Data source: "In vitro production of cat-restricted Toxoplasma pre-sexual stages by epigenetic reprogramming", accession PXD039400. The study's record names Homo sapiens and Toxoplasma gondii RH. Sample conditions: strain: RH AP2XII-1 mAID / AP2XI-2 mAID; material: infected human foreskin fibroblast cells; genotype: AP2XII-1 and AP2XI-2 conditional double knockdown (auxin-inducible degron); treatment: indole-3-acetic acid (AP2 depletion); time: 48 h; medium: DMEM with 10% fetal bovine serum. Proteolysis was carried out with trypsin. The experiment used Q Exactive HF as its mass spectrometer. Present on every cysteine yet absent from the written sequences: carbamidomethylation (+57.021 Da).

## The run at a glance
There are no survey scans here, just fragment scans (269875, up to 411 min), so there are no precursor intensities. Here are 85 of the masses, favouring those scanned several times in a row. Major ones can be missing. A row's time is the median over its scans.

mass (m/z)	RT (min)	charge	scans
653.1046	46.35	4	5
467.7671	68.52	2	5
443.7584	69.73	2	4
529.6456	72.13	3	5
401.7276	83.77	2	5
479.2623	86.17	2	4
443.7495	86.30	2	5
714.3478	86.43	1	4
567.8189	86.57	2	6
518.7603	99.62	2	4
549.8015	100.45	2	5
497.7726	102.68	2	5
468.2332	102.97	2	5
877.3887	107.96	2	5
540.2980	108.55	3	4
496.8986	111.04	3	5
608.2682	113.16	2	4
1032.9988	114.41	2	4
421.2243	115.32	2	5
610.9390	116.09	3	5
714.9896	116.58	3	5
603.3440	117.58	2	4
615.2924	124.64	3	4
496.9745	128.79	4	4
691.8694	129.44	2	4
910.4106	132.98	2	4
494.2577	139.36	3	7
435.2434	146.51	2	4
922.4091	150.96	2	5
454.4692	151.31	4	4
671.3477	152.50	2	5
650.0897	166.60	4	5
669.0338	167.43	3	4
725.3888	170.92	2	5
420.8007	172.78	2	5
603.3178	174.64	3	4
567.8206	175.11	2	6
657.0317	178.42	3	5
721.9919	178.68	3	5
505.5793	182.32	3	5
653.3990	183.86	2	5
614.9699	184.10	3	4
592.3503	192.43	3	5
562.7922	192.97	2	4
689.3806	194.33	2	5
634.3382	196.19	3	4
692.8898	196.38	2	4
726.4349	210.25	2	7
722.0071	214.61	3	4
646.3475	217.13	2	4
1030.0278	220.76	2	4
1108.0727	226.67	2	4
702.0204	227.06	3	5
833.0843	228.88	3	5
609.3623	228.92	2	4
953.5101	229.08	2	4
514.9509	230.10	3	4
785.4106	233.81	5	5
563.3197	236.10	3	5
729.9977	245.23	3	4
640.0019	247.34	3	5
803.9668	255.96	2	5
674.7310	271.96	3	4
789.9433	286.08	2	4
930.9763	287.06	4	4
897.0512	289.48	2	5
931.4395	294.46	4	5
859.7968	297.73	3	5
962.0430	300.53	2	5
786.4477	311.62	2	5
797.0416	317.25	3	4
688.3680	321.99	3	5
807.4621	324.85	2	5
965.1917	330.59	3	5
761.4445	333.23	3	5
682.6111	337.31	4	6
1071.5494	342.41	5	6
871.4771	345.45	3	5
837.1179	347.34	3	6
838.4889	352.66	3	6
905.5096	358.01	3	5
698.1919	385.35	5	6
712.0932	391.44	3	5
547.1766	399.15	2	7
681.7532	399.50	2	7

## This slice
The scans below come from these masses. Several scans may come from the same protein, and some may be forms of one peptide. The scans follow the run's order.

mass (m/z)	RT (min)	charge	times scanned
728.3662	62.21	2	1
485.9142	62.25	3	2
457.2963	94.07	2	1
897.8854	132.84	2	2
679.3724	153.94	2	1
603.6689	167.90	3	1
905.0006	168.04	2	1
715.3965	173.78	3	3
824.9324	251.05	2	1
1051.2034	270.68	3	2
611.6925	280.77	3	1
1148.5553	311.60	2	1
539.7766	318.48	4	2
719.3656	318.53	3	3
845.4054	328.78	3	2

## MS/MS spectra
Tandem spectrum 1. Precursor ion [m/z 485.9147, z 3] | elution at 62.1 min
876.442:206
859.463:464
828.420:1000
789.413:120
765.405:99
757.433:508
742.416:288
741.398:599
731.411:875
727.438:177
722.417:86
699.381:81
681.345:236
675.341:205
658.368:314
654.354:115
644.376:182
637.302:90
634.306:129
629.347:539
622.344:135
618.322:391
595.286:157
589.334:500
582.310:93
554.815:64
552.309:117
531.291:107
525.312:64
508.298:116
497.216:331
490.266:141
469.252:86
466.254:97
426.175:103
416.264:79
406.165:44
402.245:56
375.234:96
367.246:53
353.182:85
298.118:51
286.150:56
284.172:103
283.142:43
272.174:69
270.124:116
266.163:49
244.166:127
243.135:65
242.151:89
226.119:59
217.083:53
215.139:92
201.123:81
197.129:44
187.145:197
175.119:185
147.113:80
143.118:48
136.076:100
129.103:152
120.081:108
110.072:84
Identified fragments:
- 110.072: imm H
- 129.103: y1-H2O
- 147.113: y1
- 266.163: y2-H2O
- 284.172: y2
- 298.118: b2-NH3
- 426.175: b3-H2O
- 497.216: b4-H2O
- 525.312: y4
- 654.354: y5
- 741.398: y6
- 828.420: y7
Plausible peptides: {"QWEALSSEQLHK": "99%"}
From: Protein SEY1 homolog (TGRH88_053930, A0A7J6JZR9, Toxoplasma gondii)

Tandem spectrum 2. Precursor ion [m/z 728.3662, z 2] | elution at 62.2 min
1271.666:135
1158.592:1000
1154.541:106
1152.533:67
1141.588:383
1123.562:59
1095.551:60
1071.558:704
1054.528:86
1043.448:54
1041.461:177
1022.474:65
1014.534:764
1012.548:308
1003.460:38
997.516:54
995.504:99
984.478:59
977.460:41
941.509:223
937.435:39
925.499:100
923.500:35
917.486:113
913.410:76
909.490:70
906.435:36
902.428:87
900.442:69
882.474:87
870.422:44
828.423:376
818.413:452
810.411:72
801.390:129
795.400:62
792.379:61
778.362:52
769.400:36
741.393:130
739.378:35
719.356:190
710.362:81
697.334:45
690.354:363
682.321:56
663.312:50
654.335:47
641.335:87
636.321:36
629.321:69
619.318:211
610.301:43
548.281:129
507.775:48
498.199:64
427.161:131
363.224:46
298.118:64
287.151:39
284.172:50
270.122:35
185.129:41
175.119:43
The same neutral mass as scan 1, in a different charge state and at about the same time. The peaks in common include that scan's y2, y6 and y7.
Identified fragments:
- 284.172: y2
- 287.151: a2
- 298.118: b2-NH3
- 427.161: b3-NH3
- 498.199: b4-NH3
- 610.301: b5-H2O
- 697.334: b6-H2O
- 719.356: parent-H2O++
- 741.393: y6
- 810.411: y7-H2O
- 828.423: y7
- 913.410: b8-H2O
- 923.500: y8-H2O
- 941.509: y8
- 1012.548: y9
- 1041.461: b9-H2O
- 1141.588: y10
- 1154.541: b10-H2O
Plausible peptides: {"QWEALSSEQLHK": "99%"}
From: Protein SEY1 homolog (TGRH88_053930, A0A7J6JZR9, Toxoplasma gondii)
Probably co-isolated: LALSGPVQAAGQTSR, 2+, precursor 728.40. Ions: y1 175.119, b2 185.129, y5 548.281, y6 619.318, y7 690.354, y8 818.413, y9 917.486, y10 1014.534, y11 1071.558, y12 1158.592, y13 1271.666

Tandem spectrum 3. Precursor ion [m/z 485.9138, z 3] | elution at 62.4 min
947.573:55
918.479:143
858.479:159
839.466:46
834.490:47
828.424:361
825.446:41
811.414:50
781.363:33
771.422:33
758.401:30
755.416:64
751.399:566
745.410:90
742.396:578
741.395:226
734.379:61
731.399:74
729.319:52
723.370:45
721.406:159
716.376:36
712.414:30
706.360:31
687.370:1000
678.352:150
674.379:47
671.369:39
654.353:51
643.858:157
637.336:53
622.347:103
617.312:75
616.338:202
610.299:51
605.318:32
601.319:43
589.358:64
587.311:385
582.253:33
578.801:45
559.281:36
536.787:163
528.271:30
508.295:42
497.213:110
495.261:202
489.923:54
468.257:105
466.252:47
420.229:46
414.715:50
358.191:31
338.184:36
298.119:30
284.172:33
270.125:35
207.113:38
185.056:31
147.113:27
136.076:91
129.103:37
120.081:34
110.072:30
The same neutral mass as scan 2, at another charge and at about the same time. The peaks in common include scan 2's y2, y6 and y7.
Identified fragments:
- 110.072: imm H
- 129.103: y1-H2O
- 147.113: y1
- 284.172: y2
- 298.119: b2-NH3
- 338.184: y9+++
- 414.715: y7++
- 497.213: b4-H2O
- 610.299: b5-H2O
- 637.336: y5-NH3
- 654.353: y5
- 741.395: y6
- 828.424: y7
Plausible peptides: {"QWEALSSEQLHK": "90%"}
From: Protein SEY1 homolog (TGRH88_053930, A0A7J6JZR9, Toxoplasma gondii)

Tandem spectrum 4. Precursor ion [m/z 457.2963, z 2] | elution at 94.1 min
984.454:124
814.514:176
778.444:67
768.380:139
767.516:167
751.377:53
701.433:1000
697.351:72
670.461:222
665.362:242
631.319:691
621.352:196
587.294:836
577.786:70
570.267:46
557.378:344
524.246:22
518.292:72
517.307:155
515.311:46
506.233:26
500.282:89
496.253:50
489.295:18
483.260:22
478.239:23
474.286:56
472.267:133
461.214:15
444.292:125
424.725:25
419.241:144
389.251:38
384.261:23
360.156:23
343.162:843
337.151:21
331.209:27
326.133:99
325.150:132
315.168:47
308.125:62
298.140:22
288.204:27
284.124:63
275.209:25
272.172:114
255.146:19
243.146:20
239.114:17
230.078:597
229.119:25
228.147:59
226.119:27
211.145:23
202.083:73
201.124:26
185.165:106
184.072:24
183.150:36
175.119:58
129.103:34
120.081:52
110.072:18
Identified fragments:
- 175.119: y1
- 185.165: a2
- 288.204: y2
- 500.282: y4-NH3
- 517.307: y4
- 701.433: y6
- 814.514: y7
Plausible peptides: {"VLALTQLR": "98%"}
From: Protein SEY1 homolog (TGRH88_053930, A0A7J6JZR9, Toxoplasma gondii)

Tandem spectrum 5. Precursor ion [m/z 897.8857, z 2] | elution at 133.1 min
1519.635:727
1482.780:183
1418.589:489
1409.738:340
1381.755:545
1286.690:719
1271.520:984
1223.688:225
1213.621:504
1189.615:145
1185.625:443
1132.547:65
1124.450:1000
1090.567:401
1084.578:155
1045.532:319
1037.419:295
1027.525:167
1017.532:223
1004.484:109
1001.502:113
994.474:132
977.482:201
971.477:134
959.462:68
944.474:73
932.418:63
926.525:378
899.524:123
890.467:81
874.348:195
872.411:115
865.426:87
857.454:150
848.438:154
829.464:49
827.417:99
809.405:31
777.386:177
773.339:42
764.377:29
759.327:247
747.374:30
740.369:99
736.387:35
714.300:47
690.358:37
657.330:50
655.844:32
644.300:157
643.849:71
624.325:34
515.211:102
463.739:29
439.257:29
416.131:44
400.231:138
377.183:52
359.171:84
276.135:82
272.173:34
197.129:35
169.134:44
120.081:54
Identified fragments:
- 120.081: imm F
- 272.173: y2
- 276.135: b2
- 359.171: b3-H2O
- 377.183: b3
- 400.231: y3
- 644.300: y5
- 759.327: y6
- 874.348: y7
- 1037.419: y8
- 1124.450: y9
- 1271.520: y10
- 1418.589: y11
- 1519.635: y12
Plausible peptides: {"FQTFFSYDDEDQPR": "99%"}
From: Protein SEY1 homolog (TGRH88_053930, A0A7J6JZR9, Toxoplasma gondii)

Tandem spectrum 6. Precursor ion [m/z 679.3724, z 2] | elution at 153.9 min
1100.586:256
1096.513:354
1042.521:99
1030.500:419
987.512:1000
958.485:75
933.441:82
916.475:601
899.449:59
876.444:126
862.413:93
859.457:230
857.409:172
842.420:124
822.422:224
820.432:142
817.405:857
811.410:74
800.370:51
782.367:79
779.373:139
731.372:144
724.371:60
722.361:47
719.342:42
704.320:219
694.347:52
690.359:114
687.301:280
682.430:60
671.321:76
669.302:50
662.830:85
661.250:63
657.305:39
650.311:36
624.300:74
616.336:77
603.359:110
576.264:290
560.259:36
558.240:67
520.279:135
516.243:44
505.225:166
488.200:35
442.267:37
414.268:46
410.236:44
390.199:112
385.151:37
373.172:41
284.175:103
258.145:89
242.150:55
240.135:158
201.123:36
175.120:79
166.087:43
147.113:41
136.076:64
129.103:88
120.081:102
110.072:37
Identified fragments:
- 129.103: y1-H2O
- 147.113: y1
- 201.123: int. SL
- 240.135: b3-H2O
- 242.150: int. LQ
- 258.145: b3
- 373.172: y3-NH3
- 390.199: y3
- 442.267: b5
- 488.200: y4-NH3
- 505.225: y4
- 576.264: y5
- 687.301: y6-NH3
- 704.320: y6
- 817.405: y7
- 899.449: y8-NH3
- 916.475: y8
- 987.512: y9
- 1100.586: y10
Plausible peptides: {"GSLLAVLQADNEK": "99%"}
From: Putative transmembrane protein (BN1205_015800, B9Q593, Toxoplasma gondii)

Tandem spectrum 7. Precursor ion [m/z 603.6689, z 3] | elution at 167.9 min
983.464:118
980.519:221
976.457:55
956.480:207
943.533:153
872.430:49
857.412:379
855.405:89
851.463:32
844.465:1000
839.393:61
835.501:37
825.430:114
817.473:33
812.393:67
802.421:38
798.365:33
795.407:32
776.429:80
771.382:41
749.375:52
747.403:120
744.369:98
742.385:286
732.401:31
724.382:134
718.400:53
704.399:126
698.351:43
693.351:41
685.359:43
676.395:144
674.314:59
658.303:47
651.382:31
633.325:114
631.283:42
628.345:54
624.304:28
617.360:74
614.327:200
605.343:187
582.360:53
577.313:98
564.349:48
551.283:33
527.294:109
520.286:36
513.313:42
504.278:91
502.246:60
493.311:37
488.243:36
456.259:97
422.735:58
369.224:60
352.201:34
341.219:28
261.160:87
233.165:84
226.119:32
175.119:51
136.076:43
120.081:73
Identified fragments:
- 175.119: y1
- 341.219: b3
- 352.201: y3-NH3
- 369.224: y3
- 456.259: y4
- 493.311: b5-H2O
- 527.294: y5
- 564.349: b6-H2O
- 582.360: b6
- 614.327: y6
- 685.359: y7
- 742.385: y8
- 835.501: b9-H2O
- 857.412: y9
- 956.480: y10
Plausible peptides: {"QVLVAALSAVDGASASPPR": "99%"}
From: Protein SEY1 homolog (TGRH88_053930, A0A7J6JZR9, Toxoplasma gondii)

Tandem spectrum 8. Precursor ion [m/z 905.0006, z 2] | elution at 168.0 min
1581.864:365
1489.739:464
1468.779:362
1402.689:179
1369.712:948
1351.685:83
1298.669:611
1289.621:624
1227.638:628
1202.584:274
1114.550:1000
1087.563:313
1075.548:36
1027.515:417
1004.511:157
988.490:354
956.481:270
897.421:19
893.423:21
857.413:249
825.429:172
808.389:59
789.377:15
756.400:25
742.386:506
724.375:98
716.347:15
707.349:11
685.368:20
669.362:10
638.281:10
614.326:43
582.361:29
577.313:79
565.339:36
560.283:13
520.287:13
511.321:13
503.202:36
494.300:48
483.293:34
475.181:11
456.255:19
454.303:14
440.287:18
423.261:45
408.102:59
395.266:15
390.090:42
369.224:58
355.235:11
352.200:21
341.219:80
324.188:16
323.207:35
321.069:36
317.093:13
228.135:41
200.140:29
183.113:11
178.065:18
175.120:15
The same neutral mass as scan 7, in a different charge state and at about the same time. Recurring here: that scan's y1, y3, y4, y6, y7, y8, y9 and y10.
Identified fragments:
- 175.120: y1
- 200.140: a2
- 228.135: b2
- 323.207: b3-H2O
- 324.188: b3-NH3
- 341.219: b3
- 352.200: y3-NH3
- 355.235: int. LVAA
- 369.224: y3
- 423.261: b4-NH3
- 440.287: b4
- 456.255: y4
- 494.300: b5-NH3
- 511.321: b5
- 565.339: b6-NH3
- 582.361: b6
- 614.326: y6
- 685.368: y7
- 724.375: y8-H2O
- 742.386: y8
- 857.413: y9
- 956.481: y10
- 1027.515: y11
- 1114.550: y12
- 1227.638: y13
- 1298.669: y14
- 1351.685: y15-H2O
- 1369.712: y15
- 1468.779: y16
- 1581.864: y17
Plausible peptides: {"QVLVAALSAVDGASASPPR": "99%"}
From: Protein SEY1 homolog (TGRH88_053930, A0A7J6JZR9, Toxoplasma gondii)

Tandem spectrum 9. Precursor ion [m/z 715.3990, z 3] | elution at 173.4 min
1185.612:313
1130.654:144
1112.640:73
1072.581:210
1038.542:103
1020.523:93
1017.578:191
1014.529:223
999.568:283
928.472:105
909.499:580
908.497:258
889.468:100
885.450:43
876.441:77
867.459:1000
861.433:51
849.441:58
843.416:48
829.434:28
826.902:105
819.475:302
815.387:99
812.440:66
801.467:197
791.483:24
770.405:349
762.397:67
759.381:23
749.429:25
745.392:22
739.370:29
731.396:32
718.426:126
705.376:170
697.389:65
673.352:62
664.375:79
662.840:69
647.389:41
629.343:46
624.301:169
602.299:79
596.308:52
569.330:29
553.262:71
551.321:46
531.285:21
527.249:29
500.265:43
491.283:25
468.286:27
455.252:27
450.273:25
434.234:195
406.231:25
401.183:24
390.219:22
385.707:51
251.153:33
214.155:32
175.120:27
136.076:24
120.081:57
Identified fragments:
- 120.081: imm F
- 251.153: b2
- 385.707: y8++
- 434.234: y9++
- 468.286: int. PLSVA
- 527.249: int. PAASEA
- 553.262: int. PPAASE
- 569.330: int. PLSVAT
- 647.389: b6
- 673.352: y7
- 705.376: y14-NH3++
- 718.426: b7
- 770.405: y8
- 791.483: a8
- 801.467: b8-H2O
- 819.475: b8
- 849.441: y9-H2O
- 867.459: y9
- 999.568: b10-H2O
- 1014.529: y10
- 1017.578: b10
- 1112.640: b11-H2O
- 1130.654: b11
Plausible peptides: {"LHPLSVATPTLFPPAASEAPK": "99%"}
From: Protein SEY1 homolog (TGRH88_053930, A0A7J6JZR9, Toxoplasma gondii)

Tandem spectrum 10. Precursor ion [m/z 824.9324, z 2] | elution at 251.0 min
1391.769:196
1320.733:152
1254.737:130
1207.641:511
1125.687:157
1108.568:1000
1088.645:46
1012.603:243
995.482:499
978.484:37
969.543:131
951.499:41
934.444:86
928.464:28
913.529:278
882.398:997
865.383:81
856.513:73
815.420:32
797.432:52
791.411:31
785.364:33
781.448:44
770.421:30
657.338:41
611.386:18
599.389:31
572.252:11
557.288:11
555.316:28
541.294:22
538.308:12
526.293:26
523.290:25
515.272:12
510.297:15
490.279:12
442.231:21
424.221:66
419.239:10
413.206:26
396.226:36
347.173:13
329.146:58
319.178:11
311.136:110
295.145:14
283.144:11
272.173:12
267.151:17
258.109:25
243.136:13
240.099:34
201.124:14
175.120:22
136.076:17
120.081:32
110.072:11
Identified fragments:
- 120.081: imm F
- 175.120: y1
- 240.099: b2-H2O
- 258.109: b2
- 311.136: b3-H2O
- 329.146: b3
- 424.221: b4-H2O
- 442.231: b4
- 523.290: b5-H2O
- 882.398: y7
- 995.482: y8
- 1108.568: y9
- 1207.641: y10
- 1320.733: y11
- 1391.769: y12
Plausible peptides: {"EQALVLLPTFACMR": "99%"}
From: Protein SEY1 homolog (TGRH88_053930, A0A7J6JZR9, Toxoplasma gondii)

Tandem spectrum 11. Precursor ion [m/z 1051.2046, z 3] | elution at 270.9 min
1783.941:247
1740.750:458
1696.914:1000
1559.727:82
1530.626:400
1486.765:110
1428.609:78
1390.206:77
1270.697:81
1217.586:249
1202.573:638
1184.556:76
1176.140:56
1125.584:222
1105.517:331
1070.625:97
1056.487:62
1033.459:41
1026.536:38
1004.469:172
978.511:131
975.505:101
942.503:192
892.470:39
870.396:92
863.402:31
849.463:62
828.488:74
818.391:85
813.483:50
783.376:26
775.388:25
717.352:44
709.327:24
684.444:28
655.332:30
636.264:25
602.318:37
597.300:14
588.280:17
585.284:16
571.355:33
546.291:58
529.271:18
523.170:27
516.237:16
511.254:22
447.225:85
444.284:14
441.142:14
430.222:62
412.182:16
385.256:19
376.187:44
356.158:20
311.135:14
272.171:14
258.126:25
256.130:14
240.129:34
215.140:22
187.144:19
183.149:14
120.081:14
Identified fragments:
- 120.081: imm F
- 256.130: int. SPA
- 272.171: y2
- 356.158: b5-H2O
- 385.256: y3
- 571.355: y5
- 684.444: y6
- 813.483: y7
- 892.470: y16++
- 978.511: y18++
- 1070.625: y9
- 1105.517: b23++
- 1125.584: y20++
- 1270.697: y11
- 1486.765: y13
- 1696.914: y15
- 1783.941: y16
Plausible peptides: {"GAASSPASSSVFFATSPLSEAEKEELSVLPR": "90%"}
From: Protein SEY1 homolog (TGRH88_053930, A0A7J6JZR9, Toxoplasma gondii)

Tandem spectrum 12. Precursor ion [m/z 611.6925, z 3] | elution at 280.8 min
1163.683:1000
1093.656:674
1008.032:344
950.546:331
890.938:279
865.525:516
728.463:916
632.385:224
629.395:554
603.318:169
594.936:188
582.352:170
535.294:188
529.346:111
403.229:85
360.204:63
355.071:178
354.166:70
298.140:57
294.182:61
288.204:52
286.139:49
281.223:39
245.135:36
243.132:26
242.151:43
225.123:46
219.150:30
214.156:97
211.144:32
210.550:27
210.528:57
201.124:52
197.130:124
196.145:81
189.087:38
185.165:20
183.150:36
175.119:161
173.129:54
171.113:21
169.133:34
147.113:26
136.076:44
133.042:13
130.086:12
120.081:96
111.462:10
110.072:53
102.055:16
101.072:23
Identified fragments:
- 101.072: a1
- 102.055: imm E
- 110.072: imm H
- 171.113: int. VA
- 173.129: int. SI-CO
- 175.119: y1
- 201.124: int. SI
- 214.156: a2
- 225.123: b2-NH3
- 242.151: b2
- 243.132: int. IE
- 354.166: b3-NH3
- 403.229: y3
- 582.352: y10++
- 629.395: y5
- 728.463: y6
- 865.525: y7
- 950.546: b9-H2O
- 1163.683: y10
Plausible peptides: {"QIESIVANLHVLILDR": "90%"}
From: Protein SEY1 homolog (TGRH88_053930, A0A7J6JZR9, Toxoplasma gondii)

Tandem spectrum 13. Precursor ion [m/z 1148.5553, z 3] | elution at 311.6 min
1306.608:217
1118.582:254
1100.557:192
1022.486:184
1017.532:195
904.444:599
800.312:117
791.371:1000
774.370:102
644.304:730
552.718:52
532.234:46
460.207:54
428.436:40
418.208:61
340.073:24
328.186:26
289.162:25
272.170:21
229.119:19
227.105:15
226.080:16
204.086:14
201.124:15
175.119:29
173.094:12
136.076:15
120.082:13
Identified fragments:
- 120.082: imm F
- 136.076: imm Y
- 173.094: int. AT
- 175.119: y1
- 201.124: int. DL-CO
- 227.105: int. PE
- 229.119: int. DL
- 289.162: y2
- 418.208: y3
- 460.207: b5
- 644.304: y5
- 791.371: y6
- 904.444: y7
- 1017.532: y8
- 1100.557: y9-H2O
- 1118.582: y9
Plausible peptides: {"SATAEIAEESESQQLTEQDLYTLLFPEENR selected as M+2": "85%", "other": "15%"}
From: Putative transmembrane protein (BN1205_015800, B9Q593, Toxoplasma gondii)

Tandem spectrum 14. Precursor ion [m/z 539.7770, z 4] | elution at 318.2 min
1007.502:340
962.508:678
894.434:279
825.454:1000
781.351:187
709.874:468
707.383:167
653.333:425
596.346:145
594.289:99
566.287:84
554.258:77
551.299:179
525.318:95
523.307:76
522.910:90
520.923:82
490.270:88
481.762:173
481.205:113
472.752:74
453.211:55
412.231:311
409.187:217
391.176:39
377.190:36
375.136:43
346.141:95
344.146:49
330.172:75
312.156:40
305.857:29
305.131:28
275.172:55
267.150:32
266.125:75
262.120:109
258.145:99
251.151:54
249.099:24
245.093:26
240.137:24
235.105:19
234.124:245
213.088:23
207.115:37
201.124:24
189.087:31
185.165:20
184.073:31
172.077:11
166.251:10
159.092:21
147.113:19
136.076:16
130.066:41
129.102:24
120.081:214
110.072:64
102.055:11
Identified fragments:
- 102.055: imm E
- 110.072: imm H
- 120.081: imm F
- 129.102: y1-H2O
- 147.113: y1
- 234.124: a2
- 245.093: b2-NH3
- 251.151: int. LH
- 258.145: y2-NH3
- 262.120: b2
- 266.125: int. HQ
- 275.172: y2
- 344.146: int. LDD
- 391.176: b3-H2O
- 409.187: b3
- 412.231: y3
- 472.752: y8-H2O++
- 481.205: int. DDLH
- 481.762: y8++
- 525.318: y4
- 596.346: y5
- 653.333: y11++
- 707.383: y6-NH3
- 709.874: y12++
- 825.454: y7
- 962.508: y8
Plausible peptides: {"NFFSELLDDLHTQAIHQK": "99%"}
From: Protein SEY1 homolog (TGRH88_053930, A0A7J6JZR9, Toxoplasma gondii)

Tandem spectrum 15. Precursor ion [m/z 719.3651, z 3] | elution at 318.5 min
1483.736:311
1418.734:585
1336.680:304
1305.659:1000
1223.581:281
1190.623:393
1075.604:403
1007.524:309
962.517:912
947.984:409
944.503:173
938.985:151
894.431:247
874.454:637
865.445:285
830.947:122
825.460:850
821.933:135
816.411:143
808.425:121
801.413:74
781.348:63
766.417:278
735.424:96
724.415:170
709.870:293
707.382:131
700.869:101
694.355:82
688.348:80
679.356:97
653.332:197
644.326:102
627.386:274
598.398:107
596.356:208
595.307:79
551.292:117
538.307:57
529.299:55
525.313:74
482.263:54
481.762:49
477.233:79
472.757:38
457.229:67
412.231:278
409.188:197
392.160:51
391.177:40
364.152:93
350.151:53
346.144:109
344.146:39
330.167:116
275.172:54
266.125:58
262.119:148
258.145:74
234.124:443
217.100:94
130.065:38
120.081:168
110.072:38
The same neutral mass as scan 14, in a different charge state and at about the same time. The peaks in common include scan 14's y3, y4, y5, y7, y8, y8++, y11++ and y12++.
Identified fragments:
- 110.072: imm H
- 120.081: imm F
- 234.124: a2
- 258.145: y2-NH3
- 262.119: b2
- 266.125: int. HQ
- 275.172: y2
- 330.167: int. SEL
- 344.146: int. LDD
- 364.152: int. FSE
- 391.177: b3-H2O
- 392.160: b3-NH3
- 409.188: b3
- 412.231: y3
- 457.229: int. LLDD
- 472.757: y8-H2O++
- 477.233: int. FSEL
- 481.762: y8++
- 482.263: y8++ isotope
- 525.313: y4
- 529.299: y9-H2O++
- 538.307: y9++
- 596.356: y5
- 644.326: y11-H2O++
- 653.332: y11++
- 700.869: y12-H2O++
- 707.382: y6-NH3
- 709.870: y12++
- 724.415: y6
- 766.417: y13++
- 808.425: y7-NH3
- 821.933: y14-H2O++
- 825.460: y7
- 830.947: y14++
- 865.445: y15-H2O++
- 874.454: y15++
- 938.985: y16-H2O++
- 944.503: y8-H2O
- 947.984: y16++
- 962.517: y8
- 1075.604: y9
- 1190.623: y10
- 1305.659: y11
- 1418.734: y12
Plausible peptides: {"NFFSELLDDLHTQAIHQK": "99%"}
From: Protein SEY1 homolog (TGRH88_053930, A0A7J6JZR9, Toxoplasma gondii)

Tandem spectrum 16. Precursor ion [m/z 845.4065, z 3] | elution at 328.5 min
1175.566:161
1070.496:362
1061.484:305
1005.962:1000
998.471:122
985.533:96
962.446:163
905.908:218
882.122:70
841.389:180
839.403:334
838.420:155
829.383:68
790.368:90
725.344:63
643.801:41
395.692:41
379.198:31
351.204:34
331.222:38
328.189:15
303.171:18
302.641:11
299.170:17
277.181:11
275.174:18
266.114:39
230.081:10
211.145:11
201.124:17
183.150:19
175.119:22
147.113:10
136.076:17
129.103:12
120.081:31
Identified fragments:
- 120.081: imm F
- 136.076: imm Y
- 175.119: y1
- 183.150: int. PL-CO
- 201.124: int. SI
- 211.145: int. PL
- 266.114: b3-NH3
- 331.222: y2
- 379.198: b4-NH3
- 395.692: y6++
- 643.801: y10++
- 790.368: y6
- 839.403: parent-H2O+++
- 841.389: y13++
- 905.908: y14++
- 962.446: y15++
- 1005.962: y16++
- 1061.484: y17-NH3++
Plausible peptides: {"QGPLQSIEFFTAYFDSQEDRR": "90%"}
From: Putative transmembrane protein (BN1205_015800, B9Q593, Toxoplasma gondii)

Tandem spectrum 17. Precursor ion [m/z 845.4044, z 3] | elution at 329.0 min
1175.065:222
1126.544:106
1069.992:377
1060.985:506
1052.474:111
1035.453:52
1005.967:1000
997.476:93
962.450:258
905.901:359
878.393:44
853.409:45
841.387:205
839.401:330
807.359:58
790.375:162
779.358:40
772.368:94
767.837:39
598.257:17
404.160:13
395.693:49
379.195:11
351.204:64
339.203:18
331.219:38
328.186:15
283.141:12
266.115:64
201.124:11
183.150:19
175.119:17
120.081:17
The same precursor as scan 16. Shared peaks include that scan's y1, y2, y6, y6++, y13++, y14++, y15++ and y16++.
Identified fragments:
- 120.081: imm F
- 175.119: y1
- 201.124: int. SI
- 266.115: b3-NH3
- 283.141: b3
- 331.219: y2
- 339.203: int. PLQ
- 379.195: b4-NH3
- 395.693: y6++
- 767.837: y12++
- 772.368: y6-H2O
- 790.375: y6
- 839.401: parent-H2O+++
- 841.387: y13++
- 905.901: y14++
- 962.450: y15++
- 1005.967: y16++
- 1035.453: y8-NH3
- 1052.474: y8
- 1060.985: y17-H2O++
- 1069.992: y17++
- 1126.544: y18++
- 1175.065: y19++
Plausible peptides: {"QGPLQSIEFFTAYFDSQEDRR": "99%"}
From: Putative transmembrane protein (BN1205_015800, B9Q593, Toxoplasma gondii)

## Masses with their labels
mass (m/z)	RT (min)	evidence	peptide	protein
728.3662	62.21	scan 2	QWEALSSEQLHK	Protein SEY1 homolog (A0A7J6JZR9)
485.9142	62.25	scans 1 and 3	QWEALSSEQLHK	Protein SEY1 homolog (A0A7J6JZR9)
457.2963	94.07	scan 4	VLALTQLR	Protein SEY1 homolog (A0A7J6JZR9)
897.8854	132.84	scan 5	FQTFFSYDDEDQPR	Protein SEY1 homolog (A0A7J6JZR9)
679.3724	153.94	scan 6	GSLLAVLQADNEK	Putative transmembrane protein (B9Q593)
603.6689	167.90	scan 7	QVLVAALSAVDGASASPPR	Protein SEY1 homolog (A0A7J6JZR9)
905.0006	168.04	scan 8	QVLVAALSAVDGASASPPR	Protein SEY1 homolog (A0A7J6JZR9)
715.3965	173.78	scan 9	LHPLSVATPTLFPPAASEAPK	Protein SEY1 homolog (A0A7J6JZR9)
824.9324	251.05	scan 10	EQALVLLPTFACMR	Protein SEY1 homolog (A0A7J6JZR9)
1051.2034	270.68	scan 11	GAASSPASSSVFFATSPLSEAEKEELSVLPR	Protein SEY1 homolog (A0A7J6JZR9)
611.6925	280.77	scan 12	QIESIVANLHVLILDR	Protein SEY1 homolog (A0A7J6JZR9)
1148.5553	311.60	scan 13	SATAEIAEESESQQLTEQDLYTLLFPEENR selected as M+2	Putative transmembrane protein (B9Q593)
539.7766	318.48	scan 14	NFFSELLDDLHTQAIHQK	Protein SEY1 homolog (A0A7J6JZR9)
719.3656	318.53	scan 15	NFFSELLDDLHTQAIHQK	Protein SEY1 homolog (A0A7J6JZR9)
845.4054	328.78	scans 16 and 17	QGPLQSIEFFTAYFDSQEDRR	Putative transmembrane protein (B9Q593)

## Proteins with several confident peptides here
- Scans 1, 2, 3, 4, 5, 7, 8, 9, 10, 11, 12, 14 and 15: 9 peptides of Protein SEY1 homolog (TGRH88_053930, A0A7J6JZR9, Toxoplasma gondii). These scans cover residues 581-588, 590-631, 638-721 and 821-839 of its 893 residues.
- Scans 6, 13, 16 and 17: 3 peptides of Putative transmembrane protein (BN1205_015800, B9Q593, Toxoplasma gondii). These scans cover residues 203-245 and 381-401 of its 609 residues.